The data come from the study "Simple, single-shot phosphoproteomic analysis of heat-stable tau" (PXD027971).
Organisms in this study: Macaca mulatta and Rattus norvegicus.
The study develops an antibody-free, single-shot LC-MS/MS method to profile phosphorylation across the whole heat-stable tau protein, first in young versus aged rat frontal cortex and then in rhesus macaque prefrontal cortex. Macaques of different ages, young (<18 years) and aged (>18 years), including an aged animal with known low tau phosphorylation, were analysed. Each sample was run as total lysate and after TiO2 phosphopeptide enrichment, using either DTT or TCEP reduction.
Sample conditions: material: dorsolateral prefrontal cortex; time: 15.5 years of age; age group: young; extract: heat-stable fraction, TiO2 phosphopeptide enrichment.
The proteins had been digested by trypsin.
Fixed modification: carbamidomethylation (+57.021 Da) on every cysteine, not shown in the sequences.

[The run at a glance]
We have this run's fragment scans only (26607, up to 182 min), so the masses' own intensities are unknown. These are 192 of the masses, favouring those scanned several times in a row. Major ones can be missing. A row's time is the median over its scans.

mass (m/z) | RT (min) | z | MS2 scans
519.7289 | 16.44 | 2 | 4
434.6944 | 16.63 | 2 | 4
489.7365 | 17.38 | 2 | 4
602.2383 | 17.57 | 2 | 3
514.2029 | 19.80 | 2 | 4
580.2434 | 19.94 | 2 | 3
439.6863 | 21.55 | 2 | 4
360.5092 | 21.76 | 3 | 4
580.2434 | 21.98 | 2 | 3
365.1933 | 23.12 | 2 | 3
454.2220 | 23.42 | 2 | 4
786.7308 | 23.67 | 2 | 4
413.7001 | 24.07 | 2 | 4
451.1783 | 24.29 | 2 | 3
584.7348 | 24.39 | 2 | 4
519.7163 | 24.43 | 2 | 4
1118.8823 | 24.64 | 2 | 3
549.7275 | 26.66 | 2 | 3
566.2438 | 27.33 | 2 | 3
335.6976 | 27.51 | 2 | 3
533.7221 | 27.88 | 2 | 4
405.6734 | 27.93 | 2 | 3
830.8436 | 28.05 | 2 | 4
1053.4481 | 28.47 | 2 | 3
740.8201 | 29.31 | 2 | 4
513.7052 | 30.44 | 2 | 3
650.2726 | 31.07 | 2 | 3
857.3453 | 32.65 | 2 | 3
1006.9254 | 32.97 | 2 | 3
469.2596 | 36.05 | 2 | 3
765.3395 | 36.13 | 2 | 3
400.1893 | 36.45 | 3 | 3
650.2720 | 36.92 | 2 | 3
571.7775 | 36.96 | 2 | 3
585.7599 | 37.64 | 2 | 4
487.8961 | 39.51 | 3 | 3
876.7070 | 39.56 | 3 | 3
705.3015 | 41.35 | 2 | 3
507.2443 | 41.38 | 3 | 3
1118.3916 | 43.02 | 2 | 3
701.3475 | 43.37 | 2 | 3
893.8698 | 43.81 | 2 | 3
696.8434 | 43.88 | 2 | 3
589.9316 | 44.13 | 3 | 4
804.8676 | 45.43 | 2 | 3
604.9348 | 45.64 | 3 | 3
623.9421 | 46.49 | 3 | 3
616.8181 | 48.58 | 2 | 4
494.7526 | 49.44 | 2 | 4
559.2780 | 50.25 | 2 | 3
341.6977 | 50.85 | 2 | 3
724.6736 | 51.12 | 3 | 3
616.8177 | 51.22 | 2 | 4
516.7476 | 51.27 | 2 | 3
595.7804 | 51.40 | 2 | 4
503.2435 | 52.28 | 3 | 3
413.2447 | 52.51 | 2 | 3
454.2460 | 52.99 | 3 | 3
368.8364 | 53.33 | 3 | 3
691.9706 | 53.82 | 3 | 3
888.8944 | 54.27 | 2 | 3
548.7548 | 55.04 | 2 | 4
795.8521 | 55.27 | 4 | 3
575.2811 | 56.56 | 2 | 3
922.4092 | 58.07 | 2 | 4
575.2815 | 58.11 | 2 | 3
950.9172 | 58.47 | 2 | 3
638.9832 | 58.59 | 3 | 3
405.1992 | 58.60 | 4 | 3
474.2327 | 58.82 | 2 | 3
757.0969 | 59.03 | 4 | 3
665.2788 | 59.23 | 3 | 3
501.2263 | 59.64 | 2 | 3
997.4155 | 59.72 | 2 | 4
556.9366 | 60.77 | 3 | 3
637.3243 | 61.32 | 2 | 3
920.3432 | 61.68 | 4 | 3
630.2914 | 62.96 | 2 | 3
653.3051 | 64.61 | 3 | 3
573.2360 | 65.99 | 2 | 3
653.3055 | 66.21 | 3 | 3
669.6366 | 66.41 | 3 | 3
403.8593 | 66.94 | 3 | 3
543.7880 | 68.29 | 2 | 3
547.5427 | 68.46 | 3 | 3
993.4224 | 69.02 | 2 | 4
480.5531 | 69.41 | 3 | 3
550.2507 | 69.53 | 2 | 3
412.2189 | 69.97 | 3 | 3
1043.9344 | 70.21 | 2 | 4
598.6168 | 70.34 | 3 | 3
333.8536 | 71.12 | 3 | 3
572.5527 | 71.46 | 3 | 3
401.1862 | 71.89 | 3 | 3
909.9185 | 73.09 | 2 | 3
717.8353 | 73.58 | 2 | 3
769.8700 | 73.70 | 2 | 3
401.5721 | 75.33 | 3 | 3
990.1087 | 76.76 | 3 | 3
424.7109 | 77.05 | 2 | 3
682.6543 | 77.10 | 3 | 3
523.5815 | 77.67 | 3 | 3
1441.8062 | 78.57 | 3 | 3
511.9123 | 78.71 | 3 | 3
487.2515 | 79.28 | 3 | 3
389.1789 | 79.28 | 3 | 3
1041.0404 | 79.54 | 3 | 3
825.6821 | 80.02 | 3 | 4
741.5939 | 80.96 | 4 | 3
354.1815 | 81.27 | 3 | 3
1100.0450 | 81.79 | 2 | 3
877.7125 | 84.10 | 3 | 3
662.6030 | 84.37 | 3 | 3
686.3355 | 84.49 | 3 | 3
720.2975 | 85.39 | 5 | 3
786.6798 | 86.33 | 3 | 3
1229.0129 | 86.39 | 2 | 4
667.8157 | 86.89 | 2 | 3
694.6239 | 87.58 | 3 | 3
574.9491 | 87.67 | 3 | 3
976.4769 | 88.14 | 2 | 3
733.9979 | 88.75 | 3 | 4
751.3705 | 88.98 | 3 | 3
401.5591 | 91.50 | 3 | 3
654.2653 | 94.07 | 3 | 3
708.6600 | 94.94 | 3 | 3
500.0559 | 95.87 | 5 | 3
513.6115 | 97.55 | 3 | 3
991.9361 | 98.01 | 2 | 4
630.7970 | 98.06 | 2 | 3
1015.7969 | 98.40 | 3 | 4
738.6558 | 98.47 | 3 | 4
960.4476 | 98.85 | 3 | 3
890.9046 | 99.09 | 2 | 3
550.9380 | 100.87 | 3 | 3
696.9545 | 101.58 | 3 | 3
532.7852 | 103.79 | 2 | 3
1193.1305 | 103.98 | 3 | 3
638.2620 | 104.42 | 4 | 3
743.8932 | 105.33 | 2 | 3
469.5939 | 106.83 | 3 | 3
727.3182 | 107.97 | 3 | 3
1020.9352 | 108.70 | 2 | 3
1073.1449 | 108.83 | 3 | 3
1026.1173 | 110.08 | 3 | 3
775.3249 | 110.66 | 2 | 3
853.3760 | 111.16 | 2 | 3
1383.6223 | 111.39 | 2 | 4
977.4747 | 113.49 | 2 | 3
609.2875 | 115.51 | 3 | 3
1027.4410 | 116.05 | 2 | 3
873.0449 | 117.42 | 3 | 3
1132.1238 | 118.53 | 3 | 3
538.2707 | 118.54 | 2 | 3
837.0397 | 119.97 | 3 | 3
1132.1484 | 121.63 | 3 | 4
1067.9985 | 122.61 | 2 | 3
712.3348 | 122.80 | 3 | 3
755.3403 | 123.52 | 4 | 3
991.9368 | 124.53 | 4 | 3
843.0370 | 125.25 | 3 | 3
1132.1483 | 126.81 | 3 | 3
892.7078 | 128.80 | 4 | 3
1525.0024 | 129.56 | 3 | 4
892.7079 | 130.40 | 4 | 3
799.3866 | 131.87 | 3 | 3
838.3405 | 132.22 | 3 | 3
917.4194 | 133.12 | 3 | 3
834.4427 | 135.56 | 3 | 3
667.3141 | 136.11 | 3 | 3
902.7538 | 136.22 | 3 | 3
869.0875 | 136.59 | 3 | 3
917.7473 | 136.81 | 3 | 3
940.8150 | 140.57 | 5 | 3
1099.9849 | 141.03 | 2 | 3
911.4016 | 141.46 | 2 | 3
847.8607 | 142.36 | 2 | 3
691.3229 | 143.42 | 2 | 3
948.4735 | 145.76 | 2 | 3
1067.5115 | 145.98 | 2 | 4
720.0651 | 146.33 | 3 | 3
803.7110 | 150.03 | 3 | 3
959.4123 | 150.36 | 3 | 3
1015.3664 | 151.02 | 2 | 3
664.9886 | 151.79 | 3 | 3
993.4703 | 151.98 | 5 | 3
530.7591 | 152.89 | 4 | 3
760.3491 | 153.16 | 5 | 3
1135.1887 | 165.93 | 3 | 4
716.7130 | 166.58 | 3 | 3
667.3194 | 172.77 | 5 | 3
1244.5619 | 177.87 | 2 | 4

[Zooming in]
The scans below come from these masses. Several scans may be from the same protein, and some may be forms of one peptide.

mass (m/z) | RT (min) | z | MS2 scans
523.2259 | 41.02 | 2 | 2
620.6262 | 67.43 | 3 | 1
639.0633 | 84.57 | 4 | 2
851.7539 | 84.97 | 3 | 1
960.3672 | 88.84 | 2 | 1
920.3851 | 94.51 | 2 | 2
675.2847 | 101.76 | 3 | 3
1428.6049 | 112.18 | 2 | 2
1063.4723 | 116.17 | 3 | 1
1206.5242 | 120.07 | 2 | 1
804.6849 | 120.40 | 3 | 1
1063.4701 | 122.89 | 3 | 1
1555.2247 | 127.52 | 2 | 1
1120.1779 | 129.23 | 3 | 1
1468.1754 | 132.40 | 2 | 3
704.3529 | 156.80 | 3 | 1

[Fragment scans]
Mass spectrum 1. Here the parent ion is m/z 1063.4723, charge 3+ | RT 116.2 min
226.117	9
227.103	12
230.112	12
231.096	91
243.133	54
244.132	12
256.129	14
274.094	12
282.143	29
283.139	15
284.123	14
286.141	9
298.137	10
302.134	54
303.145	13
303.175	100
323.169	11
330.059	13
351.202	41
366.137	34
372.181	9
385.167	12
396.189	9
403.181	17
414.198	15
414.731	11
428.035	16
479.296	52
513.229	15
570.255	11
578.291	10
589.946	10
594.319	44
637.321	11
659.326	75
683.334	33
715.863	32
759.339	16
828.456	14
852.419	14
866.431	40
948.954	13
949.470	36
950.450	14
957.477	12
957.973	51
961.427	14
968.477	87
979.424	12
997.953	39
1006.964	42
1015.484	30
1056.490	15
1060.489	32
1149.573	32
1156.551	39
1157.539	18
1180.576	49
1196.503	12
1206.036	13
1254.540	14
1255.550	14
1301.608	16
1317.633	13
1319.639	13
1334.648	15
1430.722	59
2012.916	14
Assigned peaks: {"b2": 231.10, "b3": 302.13, "y4": 479.30, "y5": 594.32, "y19-H3PO4 2+": 1006.96, "y3": 351.20, "b7-H2O": 683.33, "b10-H2O": 1060.49, "b11-H2O": 1157.54, "b4": 403.18, "int QGLD": 414.20, "b5-H2O": 513.23, "y20-H3PO4 2+": 1056.49, "y19-H3PO4": 2012.92, "b3-H2O": 284.12, "b9-H2O": 961.43, "int PSA": 256.13, "y12-H3PO4": 1319.64, "int AGT": 230.11, "b4-H2O": 385.17, "b9": 979.42, "b6-H2O": 570.26, "int GLD": 286.14}
Assignment: TEATQGLDYVPSAGTIS(ph)PTSS(ph)LEEDKGFK
Certainty: 30%
Alternatives: TEATQGLDYVPSAGTIS(ph)PTS(ph)SLEEDKGFK (25%); TEATQGLDYVPSAGTIS(ph)PT(ph)SSLEEDKGFK (15%)

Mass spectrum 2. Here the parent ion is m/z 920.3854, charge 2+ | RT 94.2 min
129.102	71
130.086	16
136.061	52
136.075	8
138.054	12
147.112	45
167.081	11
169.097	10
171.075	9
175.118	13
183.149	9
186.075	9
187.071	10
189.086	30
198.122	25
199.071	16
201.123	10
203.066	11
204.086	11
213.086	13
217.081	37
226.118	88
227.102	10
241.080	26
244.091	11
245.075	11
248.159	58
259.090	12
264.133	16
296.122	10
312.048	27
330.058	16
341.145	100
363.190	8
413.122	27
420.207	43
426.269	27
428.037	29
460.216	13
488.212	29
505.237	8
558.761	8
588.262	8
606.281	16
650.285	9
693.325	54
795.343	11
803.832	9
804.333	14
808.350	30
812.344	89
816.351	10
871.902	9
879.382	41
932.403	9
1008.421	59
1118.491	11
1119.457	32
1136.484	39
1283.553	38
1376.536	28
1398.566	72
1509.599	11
Assigned peaks: {"int PQD": 341.15, "y14 2+": 812.34, "int PQ": 226.12, "y12": 1398.57, "y1-H2O": 129.10, "y9": 1008.42, "y2": 248.16, "y6": 693.33, "y1": 147.11, "y4": 420.21, "y8": 879.38, "y10": 1136.48, "y11": 1283.55, "b2": 217.08, "y10-NH3": 1119.46, "a2": 189.09, "y7": 808.35, "int PQDF": 488.21, "int PQ-CO": 198.12, "y1-NH3": 130.09, "y5": 606.28, "b2-H2O": 199.07, "y14-NH3 2+ isotope": 804.33, "y13-NH3": 1509.60, "int QD": 244.09, "int DS": 203.07, "int AD": 187.07, "int EP": 227.10, "b3-H2O": 296.12, "y14-NH3 2+": 803.83, "y3": 363.19}
Assignment: SEPQDFQEADSWGDTK
Certainty: 99%
Alternatives: none close

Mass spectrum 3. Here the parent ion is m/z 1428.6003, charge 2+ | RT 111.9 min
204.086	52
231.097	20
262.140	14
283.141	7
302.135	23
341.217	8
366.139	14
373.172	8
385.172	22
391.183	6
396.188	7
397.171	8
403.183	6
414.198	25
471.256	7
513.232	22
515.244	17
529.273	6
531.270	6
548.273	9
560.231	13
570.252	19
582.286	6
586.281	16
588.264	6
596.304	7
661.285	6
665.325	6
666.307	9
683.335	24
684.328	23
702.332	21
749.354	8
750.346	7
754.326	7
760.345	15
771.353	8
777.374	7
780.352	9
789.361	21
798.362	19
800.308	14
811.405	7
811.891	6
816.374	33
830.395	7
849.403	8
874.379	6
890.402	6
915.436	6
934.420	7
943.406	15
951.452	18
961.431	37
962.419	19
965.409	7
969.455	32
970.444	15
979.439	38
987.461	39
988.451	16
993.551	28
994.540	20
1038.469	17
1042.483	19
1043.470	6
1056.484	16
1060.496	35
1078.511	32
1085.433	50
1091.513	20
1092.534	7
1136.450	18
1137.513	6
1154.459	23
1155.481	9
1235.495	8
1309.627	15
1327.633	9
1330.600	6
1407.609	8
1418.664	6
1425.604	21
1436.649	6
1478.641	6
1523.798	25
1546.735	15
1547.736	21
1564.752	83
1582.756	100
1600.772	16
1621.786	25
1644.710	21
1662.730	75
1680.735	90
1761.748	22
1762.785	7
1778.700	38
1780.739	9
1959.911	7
Assigned peaks: {"y16-H3PO4": 1680.74, "y9": 1085.43, "y9-H3PO4": 987.46, "y16": 1778.70, "b9": 979.44, "b9-H2O": 961.43, "b10-H2O": 1060.50, "b8": 816.37, "b10": 1078.51, "int QGLD": 414.20, "b7-H2O": 683.34, "y10-H3PO4": 1154.46, "b3": 302.14, "b7-NH3": 684.33, "b5-H2O": 513.23, "b4-H2O": 385.17, "y6-H3PO4": 702.33, "y7-H3PO4": 789.36, "y13-H3PO4": 1425.60, "b2": 231.10, "b9-NH3": 962.42, "b8-H2O": 798.36, "b6-H2O": 570.25, "y2": 262.14, "y6": 800.31, "y3-H2O": 373.17, "b6": 588.26, "y8-H3PO4": 890.40, "y3": 391.18, "b4": 403.18}
Assignment: TEATQGLDYVPSAGTIS(ph)PTSS(ph)LEEDK
Certainty: 85%
Alternatives: none close

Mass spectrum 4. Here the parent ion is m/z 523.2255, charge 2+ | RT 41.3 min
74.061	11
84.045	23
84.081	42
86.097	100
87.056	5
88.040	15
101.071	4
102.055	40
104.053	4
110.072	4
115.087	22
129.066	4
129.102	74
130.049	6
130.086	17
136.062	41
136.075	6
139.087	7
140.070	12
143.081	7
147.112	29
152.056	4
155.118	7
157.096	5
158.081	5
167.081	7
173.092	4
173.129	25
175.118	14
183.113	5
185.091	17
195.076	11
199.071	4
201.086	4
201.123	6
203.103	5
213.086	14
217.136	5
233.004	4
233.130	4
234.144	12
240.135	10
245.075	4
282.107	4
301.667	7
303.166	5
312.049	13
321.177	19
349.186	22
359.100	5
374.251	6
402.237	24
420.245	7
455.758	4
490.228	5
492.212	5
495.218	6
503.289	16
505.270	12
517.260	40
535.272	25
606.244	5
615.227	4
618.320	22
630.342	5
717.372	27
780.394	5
Assigned peaks: {"imm(L/I)": 86.10, "y1-H2O": 129.10, "imm(K-NH3)": 84.08, "y5-H2O": 517.26, "a1": 102.06, "y1": 147.11, "y7-H3PO4": 717.37, "y5": 535.27, "y4-H2O": 402.24, "imm(E-H2O)": 84.05, "y3": 321.18, "y1-NH3": 130.09, "imm(D)": 88.04, "b2-H2O": 213.09, "y2": 234.14, "imm(T)": 74.06, "y4": 420.25, "y6-H2O": 630.34, "y3-H2O": 303.17, "a2": 203.10}
Assignment: ETS(ph)LDVSSK
Certainty: 90%
Alternatives: ET(ph)SLDVSSK (5%)

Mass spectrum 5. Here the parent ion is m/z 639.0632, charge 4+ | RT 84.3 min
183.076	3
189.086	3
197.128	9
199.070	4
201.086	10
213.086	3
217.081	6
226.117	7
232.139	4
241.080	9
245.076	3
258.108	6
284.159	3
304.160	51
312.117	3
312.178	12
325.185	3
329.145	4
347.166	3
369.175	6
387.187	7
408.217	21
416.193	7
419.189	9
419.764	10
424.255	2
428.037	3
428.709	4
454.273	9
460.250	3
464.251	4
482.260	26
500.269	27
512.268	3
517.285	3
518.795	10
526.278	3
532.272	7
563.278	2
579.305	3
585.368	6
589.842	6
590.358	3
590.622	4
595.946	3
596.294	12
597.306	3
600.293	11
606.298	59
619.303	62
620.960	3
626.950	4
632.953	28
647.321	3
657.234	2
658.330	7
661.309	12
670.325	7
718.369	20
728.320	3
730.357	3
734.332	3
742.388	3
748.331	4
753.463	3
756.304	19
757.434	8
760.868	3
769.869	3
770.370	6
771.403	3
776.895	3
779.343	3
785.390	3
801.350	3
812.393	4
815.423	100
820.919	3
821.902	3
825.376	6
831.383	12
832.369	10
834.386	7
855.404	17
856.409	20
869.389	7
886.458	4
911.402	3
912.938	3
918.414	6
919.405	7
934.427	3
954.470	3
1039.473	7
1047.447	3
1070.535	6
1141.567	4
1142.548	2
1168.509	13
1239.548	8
Assigned peaks: {"y7": 815.42, "y5": 619.30, "b10 2+": 606.30, "y2": 304.16, "b4": 500.27, "b4-H2O": 482.26, "y7 2+": 408.22, "y6": 718.37, "b11-H2O 2+": 661.31, "int EA": 201.09, "int PV": 197.13, "b2-H2O": 241.08, "y3": 419.19, "b11 2+": 670.33, "b14 2+": 834.39, "int PQ": 226.12, "b3": 387.19, "y4": 532.27, "b3-H2O": 369.18, "int DE-CO": 217.08, "b13 2+ isotope": 770.37, "int QE": 258.11, "b14-H2O 2+": 825.38, "y8": 886.46, "int AQE": 329.15, "b13 2+": 769.87, "b5-H2O": 579.31, "int EA-H2O": 183.08, "b13-H2O 2+": 760.87, "int PVS": 284.16, "int PVSID": 512.27, "b15-H3PO4 2+": 820.92, "b14-H3PO4 2+": 785.39, "int DE": 245.08, "y10-H2O 2+": 563.28}
Assignment: EEKLPPPRS(ph)PQAQEAPVSIDER
Certainty: 99%
Alternatives: none close

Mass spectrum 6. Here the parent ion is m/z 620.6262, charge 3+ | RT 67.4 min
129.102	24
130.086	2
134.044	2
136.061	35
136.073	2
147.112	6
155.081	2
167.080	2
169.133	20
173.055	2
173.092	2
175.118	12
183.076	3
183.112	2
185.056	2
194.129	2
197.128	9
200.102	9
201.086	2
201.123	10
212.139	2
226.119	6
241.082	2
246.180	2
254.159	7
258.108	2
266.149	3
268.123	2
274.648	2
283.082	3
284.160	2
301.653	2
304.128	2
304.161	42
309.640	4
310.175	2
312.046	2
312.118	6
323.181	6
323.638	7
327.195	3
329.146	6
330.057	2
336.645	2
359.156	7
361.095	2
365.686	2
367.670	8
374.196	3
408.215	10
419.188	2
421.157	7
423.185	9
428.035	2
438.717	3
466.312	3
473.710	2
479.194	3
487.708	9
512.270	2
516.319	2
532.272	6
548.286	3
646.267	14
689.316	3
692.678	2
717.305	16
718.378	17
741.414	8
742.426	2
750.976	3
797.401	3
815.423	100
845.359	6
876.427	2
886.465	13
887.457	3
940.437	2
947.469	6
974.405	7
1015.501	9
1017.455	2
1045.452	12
Against scan 5, the neutral mass is about 693.37 Da lighter. The peaks in common include scan 5's y2, y3, y4, y6, y7, y7 2+ and y8. Moved by the same mass, divided by the ion's charge: scan 5's b11 2+ to 323.64 (b5 2+ here), b13 2+ to 423.19 (b7 2+ here), b14 2+ to 487.71 (b8 2+ here).
Assigned peaks: {"y7": 815.42, "y2": 304.16, "int PV-CO": 169.13, "y6": 718.38, "b6": 717.31, "b5": 646.27, "y8": 886.47, "y1": 175.12, "b9": 1045.45, "int SI": 201.12, "y7 2+": 408.22, "int PV": 197.13, "y9": 1015.50, "b7 2+": 423.19, "int QA": 200.10, "b8 2+": 487.71, "b5 2+": 323.64, "b8": 974.41, "b2": 254.16, "b6 2+": 359.16, "b3": 421.16, "y4": 532.27, "b9-H3PO4": 947.47, "b3-H3PO4": 323.18, "int AQE": 329.15, "b7": 845.36, "int PQ": 226.12, "b8-H3PO4 2+": 438.72, "b8-NH3 2+": 479.19, "b7-H3PO4 2+": 374.20, "int EA-H2O": 183.08, "a6": 689.32, "int PVS-H2O": 266.15, "b5-H3PO4": 548.29, "b8-H3PO4": 876.43, "a9": 1017.46, "int EA": 201.09, "int PVSID": 512.27, "int QE": 258.11, "int SI-H2O": 183.11, "b5-H3PO4 2+": 274.65, "int PVS": 284.16, "y3": 419.19, "int EA-CO": 173.09}
Assignment: PRS(ph)PQAQEAPVSIDER
Certainty: 99%
Alternatives: none close

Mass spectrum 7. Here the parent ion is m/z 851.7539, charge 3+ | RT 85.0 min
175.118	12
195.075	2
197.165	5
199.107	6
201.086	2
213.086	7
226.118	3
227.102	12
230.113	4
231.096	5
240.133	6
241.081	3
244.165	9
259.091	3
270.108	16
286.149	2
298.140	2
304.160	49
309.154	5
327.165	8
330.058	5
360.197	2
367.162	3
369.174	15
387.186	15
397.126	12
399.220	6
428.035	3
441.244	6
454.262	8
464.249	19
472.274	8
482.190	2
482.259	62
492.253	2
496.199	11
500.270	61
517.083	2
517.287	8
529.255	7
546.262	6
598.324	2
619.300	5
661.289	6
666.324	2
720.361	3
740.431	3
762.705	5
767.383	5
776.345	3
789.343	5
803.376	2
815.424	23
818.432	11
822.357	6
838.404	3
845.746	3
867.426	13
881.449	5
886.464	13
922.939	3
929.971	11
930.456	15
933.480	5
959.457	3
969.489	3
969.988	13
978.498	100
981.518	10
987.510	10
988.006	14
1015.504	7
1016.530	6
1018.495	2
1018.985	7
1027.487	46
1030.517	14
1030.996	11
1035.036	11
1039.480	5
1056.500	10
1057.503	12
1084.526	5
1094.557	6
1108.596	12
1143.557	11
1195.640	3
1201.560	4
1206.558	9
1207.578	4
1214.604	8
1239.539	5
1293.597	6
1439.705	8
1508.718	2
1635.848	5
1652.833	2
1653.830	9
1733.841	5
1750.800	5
Same neutral mass as scan 5, at another charge. Shared peaks include that scan's b3, b4, y2, y5, y7 and y8.
Assigned peaks: {"y18-H3PO4 2+": 978.50, "b4-H2O": 482.26, "b4": 500.27, "y2": 304.16, "y18 2+": 1027.49, "y7": 815.42, "b3": 387.19, "b3-H2O": 369.17, "y8": 886.46, "y1": 175.12, "y19-H3PO4 2+": 1035.04, "y17-H3PO4 2+": 929.97, "y10": 1143.56, "y11": 1214.60, "y13": 1439.71, "a4": 472.27, "y9": 1015.50, "y16-H3PO4 2+": 881.45, "y5": 619.30, "a2": 231.10, "int PQ": 226.12, "b2": 259.09, "y13 2+": 720.36, "b2-H2O": 241.08, "prec-H2O 3+": 845.75, "b17-NH3 2+": 959.46, "y2-H2O": 286.15, "int EA": 201.09, "y14-H3PO4": 1508.72, "int EAP": 298.14}
Assignment: EEKLPPPRS(ph)PQAQEAPVSIDER
Certainty: 99%
Alternatives: none close

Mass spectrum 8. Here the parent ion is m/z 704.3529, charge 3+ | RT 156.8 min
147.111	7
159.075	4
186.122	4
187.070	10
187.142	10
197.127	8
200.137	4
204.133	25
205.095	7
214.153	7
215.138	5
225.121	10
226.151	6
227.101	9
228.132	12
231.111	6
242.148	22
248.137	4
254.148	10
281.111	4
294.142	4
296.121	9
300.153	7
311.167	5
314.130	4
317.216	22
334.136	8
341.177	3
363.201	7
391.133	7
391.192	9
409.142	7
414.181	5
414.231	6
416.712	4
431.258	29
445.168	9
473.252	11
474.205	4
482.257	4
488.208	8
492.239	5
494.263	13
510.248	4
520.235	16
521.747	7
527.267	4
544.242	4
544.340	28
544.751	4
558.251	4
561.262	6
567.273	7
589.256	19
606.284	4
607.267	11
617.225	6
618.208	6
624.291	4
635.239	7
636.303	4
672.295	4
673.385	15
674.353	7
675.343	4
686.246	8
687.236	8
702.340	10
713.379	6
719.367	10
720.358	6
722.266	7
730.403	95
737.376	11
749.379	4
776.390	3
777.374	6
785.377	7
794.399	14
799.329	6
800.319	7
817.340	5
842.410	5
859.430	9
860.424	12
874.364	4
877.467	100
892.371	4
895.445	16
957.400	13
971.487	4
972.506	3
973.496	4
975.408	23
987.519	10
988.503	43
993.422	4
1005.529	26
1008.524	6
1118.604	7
Assigned peaks: {"y8": 877.47, "y7": 730.40, "y9-NH3": 988.50, "y4": 431.26, "y5": 544.34, "y9": 1005.53, "y2": 204.13, "b9-H2O": 975.41, "b2": 242.15, "y3": 317.22, "b9-H3PO4": 895.45, "y6": 673.39, "b8-H3PO4": 794.40, "y9-H2O 2+": 494.26, "int LN": 228.13, "b7-H3PO4": 737.38, "int GE": 187.07, "int TL-CO": 187.14, "b2-NH3": 225.12, "y9-H2O": 987.52, "int PE": 227.10, "int PES-H2O": 296.12, "int TL-H2O": 197.13, "int FGE": 334.14, "b5": 635.24, "b3": 409.14, "y10": 1118.60, "a2": 214.15, "b6": 722.27, "b3-H2O": 391.13, "int FG": 205.10, "y1": 147.11, "int GEL": 300.15, "y4-NH3": 414.23, "b5-NH3": 618.21, "b5-H2O": 617.23, "b10-H3PO4": 1008.52, "y7-NH3": 713.38, "b3-H3PO4": 311.17, "int TL": 215.14, "b7-H2O": 817.34, "y2-H2O": 186.12, "int GT": 159.08, "int PES": 314.13, "int LN-CO": 200.14, "b6-H3PO4": 624.29, "b9": 993.42, "b8-H2O": 874.36, "b8": 892.37}
Assignment: QLS(ph)PESLGTLQFGELNLGK
Certainty: 99%
Alternatives: none close

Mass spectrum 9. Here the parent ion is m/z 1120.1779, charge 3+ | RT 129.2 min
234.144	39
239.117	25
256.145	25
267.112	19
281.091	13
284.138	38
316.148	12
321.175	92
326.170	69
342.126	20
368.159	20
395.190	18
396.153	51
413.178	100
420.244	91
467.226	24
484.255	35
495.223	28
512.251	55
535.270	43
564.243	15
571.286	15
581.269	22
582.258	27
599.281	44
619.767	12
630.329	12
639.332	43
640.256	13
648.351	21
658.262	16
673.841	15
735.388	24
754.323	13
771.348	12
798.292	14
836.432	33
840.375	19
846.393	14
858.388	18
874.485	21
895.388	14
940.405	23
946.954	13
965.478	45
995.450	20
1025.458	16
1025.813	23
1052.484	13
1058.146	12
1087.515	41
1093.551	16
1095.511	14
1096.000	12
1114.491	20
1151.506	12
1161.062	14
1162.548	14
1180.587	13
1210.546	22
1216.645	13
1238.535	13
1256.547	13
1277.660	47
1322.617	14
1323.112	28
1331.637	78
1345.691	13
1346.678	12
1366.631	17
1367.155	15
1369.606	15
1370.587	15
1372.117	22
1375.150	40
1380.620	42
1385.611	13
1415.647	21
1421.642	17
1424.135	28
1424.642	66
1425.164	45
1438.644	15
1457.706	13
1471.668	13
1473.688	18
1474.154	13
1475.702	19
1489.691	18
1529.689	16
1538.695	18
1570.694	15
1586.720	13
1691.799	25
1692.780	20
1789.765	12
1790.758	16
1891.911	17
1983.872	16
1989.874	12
Relative to scan 4, the neutral mass is about 2313.08 Da heavier. The peaks in common include that scan's y2, y3, y4 and y5.
Assigned peaks: {"b3": 413.18, "y3": 321.18, "y4": 420.24, "y25-H3PO4 2+": 1331.64, "int PEV": 326.17, "y26 2+ isotope": 1424.64, "b4": 512.25, "y12": 1277.66, "y9": 965.48, "b5": 599.28, "y12 2+": 639.33, "y5": 535.27, "y25 2+": 1380.62, "prec-H3PO4 3+": 1087.52, "y26-H3PO4 2+": 1375.15, "y2": 234.14, "b2": 284.14, "a4": 484.26, "y8": 836.43, "y26 2+": 1424.14, "a2": 256.15, "y16-H3PO4": 1691.80, "y7": 735.39, "b8": 940.41, "b5-H2O": 581.27, "y25-NH3 2+": 1372.12, "y6": 648.35, "prec-NH3 3+": 1114.49, "int PED": 342.13, "y18 2+": 995.45, "y14-H3PO4": 1475.70, "y27 2+": 1473.69, "y18-H3PO4": 1891.91, "b18-H3PO4": 1983.87, "int PEDTQS": 658.26, "y28-NH3 2+": 1529.69, "y16 isotope": 1790.76, "b13-H2O": 1438.64, "a5": 571.29, "b12": 1369.61, "y13-H3PO4 2+": 673.84, "y16-H3PO4 2+": 846.39, "y16 2+": 895.39, "y22-H3PO4 2+": 1161.06, "y20 2+": 1095.51, "y11": 1180.59, "b11-H2O": 1238.54, "b11": 1256.55, "y29 2+": 1586.72, "int EVS": 316.15, "y12-H2O 2+": 630.33, "b10-H2O": 1151.51, "y29 3+": 1058.15, "y18": 1989.87, "y13-H3PO4": 1346.68, "y16": 1789.77}
Assignment: WPEVSPEDTQSLSLSEES(ph)PSKETSLDVSSK
Certainty: 98%
Alternatives: none close

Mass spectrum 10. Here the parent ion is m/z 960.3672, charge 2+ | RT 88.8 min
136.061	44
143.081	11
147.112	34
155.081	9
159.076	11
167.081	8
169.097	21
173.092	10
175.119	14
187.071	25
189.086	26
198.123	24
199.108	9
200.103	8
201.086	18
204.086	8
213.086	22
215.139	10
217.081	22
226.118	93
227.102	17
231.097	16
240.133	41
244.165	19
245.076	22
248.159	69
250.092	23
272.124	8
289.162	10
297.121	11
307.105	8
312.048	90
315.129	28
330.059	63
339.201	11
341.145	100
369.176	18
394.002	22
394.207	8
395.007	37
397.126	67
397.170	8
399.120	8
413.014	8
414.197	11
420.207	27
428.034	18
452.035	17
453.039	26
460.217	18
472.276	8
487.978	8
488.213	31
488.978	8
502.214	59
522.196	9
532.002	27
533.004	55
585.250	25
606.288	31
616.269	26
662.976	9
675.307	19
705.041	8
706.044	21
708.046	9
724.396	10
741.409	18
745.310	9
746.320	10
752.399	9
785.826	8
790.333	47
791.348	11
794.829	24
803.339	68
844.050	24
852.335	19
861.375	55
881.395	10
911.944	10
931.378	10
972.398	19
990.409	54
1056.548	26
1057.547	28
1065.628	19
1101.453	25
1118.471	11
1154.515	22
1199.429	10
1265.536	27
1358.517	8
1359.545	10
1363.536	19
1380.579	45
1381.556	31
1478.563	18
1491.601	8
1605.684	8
Against scan 2, the neutral mass is about 79.96 Da heavier. The peaks in common include that scan's b2, y1, y2, y4 and y5. Moved by the same mass, divided by the ion's charge: scan 2's y11 to 1363.54, y14 2+ to 852.34.
Assigned peaks: {"int PQD": 341.15, "y2": 248.16, "y14-H3PO4 2+": 803.34, "y8-H3PO4": 861.38, "y9-H3PO4": 990.41, "y7-H3PO4": 790.33, "y12-H3PO4": 1380.58, "y1": 147.11, "y5": 606.29, "int PQDF": 488.21, "y4": 420.21, "y11-H3PO4": 1265.54, "a2": 189.09, "int PQDFQ": 616.27, "b2": 217.08, "y6-H3PO4": 675.31, "y14 2+": 852.34, "y11": 1363.54, "y12": 1478.56, "y10-H3PO4": 1118.47, "y10-NH3": 1199.43, "int PQDFQE": 745.31, "y14-H3PO4": 1605.68}
Assignment: SEPQDFQEADS(ph)WGDTK
Certainty: 99%
Alternatives: none close

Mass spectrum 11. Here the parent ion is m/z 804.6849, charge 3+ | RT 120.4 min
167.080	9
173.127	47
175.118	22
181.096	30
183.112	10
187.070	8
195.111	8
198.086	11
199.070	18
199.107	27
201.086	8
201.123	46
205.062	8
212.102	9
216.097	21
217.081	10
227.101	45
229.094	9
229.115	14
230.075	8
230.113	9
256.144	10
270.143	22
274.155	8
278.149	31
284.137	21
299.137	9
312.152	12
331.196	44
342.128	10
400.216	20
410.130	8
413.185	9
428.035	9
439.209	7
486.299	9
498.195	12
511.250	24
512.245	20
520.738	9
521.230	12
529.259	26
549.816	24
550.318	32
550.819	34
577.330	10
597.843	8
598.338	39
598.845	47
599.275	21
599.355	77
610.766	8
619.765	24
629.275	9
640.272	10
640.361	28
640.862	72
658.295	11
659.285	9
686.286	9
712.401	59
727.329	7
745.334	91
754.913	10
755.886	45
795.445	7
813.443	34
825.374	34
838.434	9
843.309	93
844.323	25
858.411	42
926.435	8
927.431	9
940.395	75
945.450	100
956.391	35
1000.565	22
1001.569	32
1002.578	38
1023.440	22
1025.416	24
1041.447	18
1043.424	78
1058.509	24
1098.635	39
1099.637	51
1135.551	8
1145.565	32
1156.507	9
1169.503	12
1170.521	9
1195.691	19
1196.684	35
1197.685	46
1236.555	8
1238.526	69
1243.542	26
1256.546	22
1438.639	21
Compared with scan 9, this peptide measures about 946.48 Da lighter. Shared peaks include that scan's b2, b3, b4, b5, b8 and b11.
Assigned peaks: {"y9-H3PO4": 945.45, "y7": 843.31, "y7-H3PO4": 745.33, "y9": 1043.42, "b8": 940.40, "b11-H2O": 1238.53, "y3": 331.20, "y8-H3PO4": 858.41, "y8": 956.39, "b7": 825.37, "y11-H3PO4": 1145.57, "y5-H3PO4": 529.26, "y11": 1243.54, "y9-H2O": 1025.42, "b9-H2O": 1023.44, "b11": 1256.55, "b5": 599.28, "b13-H2O": 1438.64, "b2": 284.14, "b4": 512.25, "y4-H3PO4": 400.22, "b9": 1041.45, "b10": 1169.50, "y4": 498.20, "y6-H3PO4": 658.30, "a2": 256.14, "int PED": 342.13, "b3": 413.19, "y10": 1156.51}
Assignment: WPEVSPEDTQSLSLSEES(ph)PSK
Certainty: 95%
Alternatives: none close

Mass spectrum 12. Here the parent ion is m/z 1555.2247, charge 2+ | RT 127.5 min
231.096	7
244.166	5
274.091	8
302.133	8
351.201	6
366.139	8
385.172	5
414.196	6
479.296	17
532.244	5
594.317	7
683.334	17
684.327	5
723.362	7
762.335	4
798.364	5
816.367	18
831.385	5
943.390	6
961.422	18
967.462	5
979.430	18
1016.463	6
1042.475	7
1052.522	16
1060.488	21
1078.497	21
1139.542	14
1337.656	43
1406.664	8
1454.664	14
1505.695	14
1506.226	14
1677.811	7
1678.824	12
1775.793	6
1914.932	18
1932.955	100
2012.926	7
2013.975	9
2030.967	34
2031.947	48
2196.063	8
Assigned peaks: {"y19-H3PO4": 1932.96, "y12": 1337.66, "b10": 1078.50, "b10-H2O": 1060.49, "b8": 816.37, "b9": 979.43, "b9-H2O": 961.42, "y4": 479.30, "b7-H2O": 683.33, "y9": 1052.52, "y10": 1139.54, "y16-H3PO4 isotope": 1678.82, "y13-H3PO4": 1406.66, "b3": 302.13, "y6": 723.36, "b2": 231.10, "y5": 594.32, "y16-H3PO4": 1677.81, "y19-H2O": 2012.93, "int QGLD": 414.20, "y16": 1775.79, "y3": 351.20, "b8-H2O": 798.36, "b4-H2O": 385.17, "b7-NH3": 684.33}
Assignment: TEATQGLDYVPSAGTIS(ph)PTSSLEEDKGFK with an M+1 precursor
Certainty: 95%
Alternatives: none close

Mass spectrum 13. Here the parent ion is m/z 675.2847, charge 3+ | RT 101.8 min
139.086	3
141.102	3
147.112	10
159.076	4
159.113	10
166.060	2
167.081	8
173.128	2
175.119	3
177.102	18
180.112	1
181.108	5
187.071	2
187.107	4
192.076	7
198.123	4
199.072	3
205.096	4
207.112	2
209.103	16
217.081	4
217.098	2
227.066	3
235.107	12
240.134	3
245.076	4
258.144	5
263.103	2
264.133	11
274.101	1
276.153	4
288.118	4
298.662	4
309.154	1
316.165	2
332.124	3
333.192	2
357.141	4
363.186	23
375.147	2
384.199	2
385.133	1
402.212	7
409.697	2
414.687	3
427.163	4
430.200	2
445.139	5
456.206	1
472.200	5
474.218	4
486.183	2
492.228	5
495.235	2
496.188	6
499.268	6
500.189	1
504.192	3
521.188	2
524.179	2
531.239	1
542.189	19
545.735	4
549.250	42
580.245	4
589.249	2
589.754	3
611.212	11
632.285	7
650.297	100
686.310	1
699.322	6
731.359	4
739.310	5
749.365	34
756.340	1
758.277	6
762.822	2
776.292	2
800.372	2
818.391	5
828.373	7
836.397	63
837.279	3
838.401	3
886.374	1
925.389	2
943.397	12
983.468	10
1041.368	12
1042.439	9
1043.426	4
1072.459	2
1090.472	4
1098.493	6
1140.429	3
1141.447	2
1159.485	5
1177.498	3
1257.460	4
Assigned peaks: {"y6": 650.30, "y8": 836.40, "y5": 549.25, "y7": 749.37, "y3": 363.19, "b8": 1041.37, "int FS": 235.11, "b8-H3PO4": 943.40, "int SV-CO": 159.11, "y9": 983.47, "y1": 147.11, "b7-H3PO4": 828.37, "y6-H2O": 632.29, "y10": 1098.49, "b6-H3PO4": 699.32, "y2-H2O": 258.14, "y8-H2O": 818.39, "b8-H3PO4 2+": 472.20, "y4": 492.23, "y7-H2O": 731.36, "int TGE": 288.12, "int TG": 159.08, "int ED": 245.08, "int SV": 187.11, "y4-H2O": 474.22, "int ES": 217.08, "b9-H3PO4 2+": 545.74, "b9-H3PO4": 1090.47, "y2": 276.15, "b10-H2O": 1257.46, "int ED-H2O": 227.07, "b7-H3PO4 2+": 414.69, "b10-H3PO4": 1177.50, "int ES-H2O": 199.07, "y8-H2O 2+": 409.70, "int FS-H2O": 217.10, "int FS-CO": 207.11, "b10-H3PO4 2+": 589.25, "int TGES": 375.15, "int DF": 263.10, "int GE": 187.07, "b8 2+": 521.19, "y5-H2O": 531.24, "int GES": 274.10}
Assignment: FKS(ph)PPCEDFSVTGESEK
Certainty: 99%
Alternatives: none close

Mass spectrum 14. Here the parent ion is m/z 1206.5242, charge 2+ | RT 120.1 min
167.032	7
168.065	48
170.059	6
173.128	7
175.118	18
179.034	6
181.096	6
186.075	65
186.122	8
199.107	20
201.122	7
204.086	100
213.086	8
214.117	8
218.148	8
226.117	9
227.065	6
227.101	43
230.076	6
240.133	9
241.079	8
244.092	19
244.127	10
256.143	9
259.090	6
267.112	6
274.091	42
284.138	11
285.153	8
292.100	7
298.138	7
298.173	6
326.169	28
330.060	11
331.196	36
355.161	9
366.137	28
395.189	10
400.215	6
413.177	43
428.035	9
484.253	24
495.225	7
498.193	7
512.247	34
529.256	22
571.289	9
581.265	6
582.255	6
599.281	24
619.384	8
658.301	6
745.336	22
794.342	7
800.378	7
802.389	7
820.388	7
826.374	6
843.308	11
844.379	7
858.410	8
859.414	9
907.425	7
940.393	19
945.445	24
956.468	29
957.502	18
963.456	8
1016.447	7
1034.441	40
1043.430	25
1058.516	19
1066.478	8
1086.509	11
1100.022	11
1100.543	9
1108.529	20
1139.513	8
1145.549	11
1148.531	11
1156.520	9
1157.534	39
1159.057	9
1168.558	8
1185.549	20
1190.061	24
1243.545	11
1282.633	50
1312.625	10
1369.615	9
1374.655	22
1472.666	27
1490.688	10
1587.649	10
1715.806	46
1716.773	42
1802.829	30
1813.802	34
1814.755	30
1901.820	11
The same neutral mass as scan 11, in a different charge state and at about the same time. Recurring here: scan 11's b5, b8, y3, y4, y7, y9, y10 and y11.
Assigned peaks: {"y16-H3PO4": 1715.81, "b3": 413.18, "prec-H3PO4 2+": 1157.53, "y3": 331.20, "y16": 1813.80, "b4": 512.25, "y17-H3PO4": 1802.83, "int PEV": 326.17, "y13": 1472.67, "y9": 1043.43, "y9-H3PO4": 945.45, "b5": 599.28, "a4": 484.25, "y7-H3PO4": 745.34, "y5-H3PO4": 529.26, "y13-H3PO4": 1374.66, "y10-H3PO4": 1058.52, "b8": 940.39, "y11-H3PO4": 1145.55, "y7": 843.31, "b2": 284.14, "y11": 1243.55, "y14": 1587.65, "a5": 571.29, "a2": 256.14, "y8-H3PO4 isotope": 859.41, "y10": 1156.52, "b12": 1369.62, "y8-H3PO4": 858.41, "y14 2+": 794.34, "y4": 498.19, "y4-H3PO4": 400.22, "b5-H2O": 581.27, "y6-H3PO4": 658.30}
Assignment: WPEVSPEDTQSLSLSEES(ph)PSK
Certainty: 99%
Alternatives: none close

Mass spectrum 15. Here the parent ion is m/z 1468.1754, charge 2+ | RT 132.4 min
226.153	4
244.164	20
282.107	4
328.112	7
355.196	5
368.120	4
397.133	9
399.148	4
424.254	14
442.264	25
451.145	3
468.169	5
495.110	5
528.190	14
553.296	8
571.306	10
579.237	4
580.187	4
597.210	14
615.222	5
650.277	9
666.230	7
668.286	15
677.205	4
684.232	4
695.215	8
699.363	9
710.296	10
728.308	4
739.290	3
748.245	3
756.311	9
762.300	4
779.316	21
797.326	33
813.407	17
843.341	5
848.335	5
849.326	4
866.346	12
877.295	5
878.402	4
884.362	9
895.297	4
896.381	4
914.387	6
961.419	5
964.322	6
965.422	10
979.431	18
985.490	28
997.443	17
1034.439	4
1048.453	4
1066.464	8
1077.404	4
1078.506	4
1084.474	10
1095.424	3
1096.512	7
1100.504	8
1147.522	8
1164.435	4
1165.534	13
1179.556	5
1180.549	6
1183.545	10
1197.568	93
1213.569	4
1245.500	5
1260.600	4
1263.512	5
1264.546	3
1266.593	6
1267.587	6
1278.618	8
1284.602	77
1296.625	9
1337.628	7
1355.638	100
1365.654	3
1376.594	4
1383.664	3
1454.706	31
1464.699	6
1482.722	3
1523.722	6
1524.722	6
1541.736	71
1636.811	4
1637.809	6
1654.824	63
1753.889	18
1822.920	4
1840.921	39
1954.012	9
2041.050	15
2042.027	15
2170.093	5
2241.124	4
Assigned peaks: {"y13": 1355.64, "y11": 1197.57, "y12": 1284.60, "y15": 1541.74, "y16": 1654.82, "y18": 1840.92, "b8-H3PO4": 797.33, "y14": 1454.71, "y9": 985.49, "y4": 442.26, "y2": 244.16, "y17": 1753.89, "y7": 813.41, "b10-H3PO4": 997.44, "y20": 2041.05, "b7-H3PO4": 668.29, "y4-H2O": 424.25, "int PDDAE": 528.19, "y5": 571.31, "b11-H3PO4": 1084.47, "b12-H3PO4": 1183.55, "b13-H3PO4": 1296.63, "y19": 1954.01, "y6": 699.36, "b9-H3PO4": 884.36, "y5-H2O": 553.30, "int PDD": 328.11, "y13-H2O": 1337.63, "y11-NH3": 1180.55, "y15-NH3": 1524.72, "y12-H2O isotope": 1267.59, "b9-H2O": 964.32, "y12-H2O": 1266.59, "y16-NH3": 1637.81, "y15-H2O": 1523.72, "b8-H2O": 877.30, "y11-H2O": 1179.56, "int VASP": 355.20, "int PDDAES": 615.22, "b12-H2O": 1263.51, "y21": 2170.09, "int S(ph)PDD": 495.11, "int PDDA": 399.15, "y16-H2O": 1636.81, "b10-H2O": 1077.40, "y22": 2241.12, "b8": 895.30, "b11-H2O": 1164.44, "y18-H2O": 1822.92, "b3": 368.12, "y2-H2O": 226.15, "b13-H2O": 1376.59, "b15-H3PO4": 1482.72, "b14-H3PO4": 1383.66, "b10": 1095.42, "b7-H2O": 748.25}
Assignment: SLS(ph)PDDAESLSVLSVASPDTANQEPTPK
Certainty: 95%
Alternatives: none close

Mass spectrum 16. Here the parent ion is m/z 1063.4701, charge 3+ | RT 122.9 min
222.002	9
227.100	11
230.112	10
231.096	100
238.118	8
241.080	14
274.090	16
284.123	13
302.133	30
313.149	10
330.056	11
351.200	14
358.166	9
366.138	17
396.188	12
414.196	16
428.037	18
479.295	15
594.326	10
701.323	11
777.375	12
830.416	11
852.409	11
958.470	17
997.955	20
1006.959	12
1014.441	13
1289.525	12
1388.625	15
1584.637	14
Assigned peaks: {"b2": 231.10, "b3": 302.13, "int QGLD": 414.20, "y4": 479.30, "y13": 1584.64, "y3": 351.20, "b3-H2O": 284.12, "y19-H3PO4 2+": 1006.96, "y7": 852.41, "y5": 594.33, "int PSAG": 313.15, "int TQ": 230.11}
Assignment: TEATQGLDYVPSAGTIS(ph)PTS(ph)SLEEDKGFK
Certainty: 20%
Alternatives: TEATQGLDYVPSAGTIS(ph)PTSS(ph)LEEDKGFK (15%); TEATQGLDYVPS(ph)AGTIS(ph)PTSSLEEDKGFK (10%); TEATQGLDYVPSAGTIS(ph)PT(ph)SSLEEDKGFK (5%)

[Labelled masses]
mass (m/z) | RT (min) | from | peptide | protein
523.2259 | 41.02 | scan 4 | ETS(ph)LDVSSK (site uncertain) | Microtubule associated protein 1A (G7MX09)
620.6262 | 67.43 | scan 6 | PRS(ph)PQAQEAPVSIDER | Microtubule associated protein 1A (G7MX09)
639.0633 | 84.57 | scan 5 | EEKLPPPRS(ph)PQAQEAPVSIDER | Microtubule associated protein 1A (G7MX09)
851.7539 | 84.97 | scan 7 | EEKLPPPRS(ph)PQAQEAPVSIDER | Microtubule associated protein 1A (G7MX09)
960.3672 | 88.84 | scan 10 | SEPQDFQEADS(ph)WGDTK | Microtubule associated protein 1A (G7MX09)
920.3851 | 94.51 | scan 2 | SEPQDFQEADSWGDTK | Microtubule associated protein 1A (G7MX09)
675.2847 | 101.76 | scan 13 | FKS(ph)PPCEDFSVTGESEK | Microtubule associated protein 1A (G7MX09)
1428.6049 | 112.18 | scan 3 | TEATQGLDYVPSAGTIS(ph)PTSS(ph)LEEDK | Microtubule associated protein 1A (G7MX09)
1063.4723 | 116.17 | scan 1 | TEATQGLDYVPSAGTIS(ph)PTSS(ph)LEEDKGFK (only a guess) | Microtubule associated protein 1A (G7MX09), if the peptide is right
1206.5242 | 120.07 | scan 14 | WPEVSPEDTQSLSLSEES(ph)PSK | Microtubule associated protein 1A (G7MX09)
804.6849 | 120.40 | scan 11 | WPEVSPEDTQSLSLSEES(ph)PSK | Microtubule associated protein 1A (G7MX09)
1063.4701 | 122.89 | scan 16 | TEATQGLDYVPSAGTIS(ph)PTS(ph)SLEEDKGFK (only a guess) | Microtubule associated protein 1A (G7MX09), if the peptide is right
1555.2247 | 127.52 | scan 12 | TEATQGLDYVPSAGTIS(ph)PTSSLEEDKGFK with an M+1 precursor | Microtubule associated protein 1A (G7MX09)
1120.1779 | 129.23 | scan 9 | WPEVSPEDTQSLSLSEES(ph)PSKETSLDVSSK | Microtubule associated protein 1A (G7MX09)
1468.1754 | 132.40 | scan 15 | SLS(ph)PDDAESLSVLSVASPDTANQEPTPK | Microtubule associated protein 1A (G7MX09)
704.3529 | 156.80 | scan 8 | QLS(ph)PESLGTLQFGELNLGK | Microtubule associated protein 1A (G7MX09)

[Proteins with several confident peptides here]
- Scans 2, 3, 4, 5, 6, 7, 8, 9, 10, 11, 12, 13, 14 and 15: 11 peptides of Microtubule associated protein 1A (EGK_17426, G7MX09). These scans cover residues 1118-1161, 1257-1272, 1299-1320, 1382-1409 and 1424-1472 of its 2992 residues. Scans 1 and 16 may belong here too.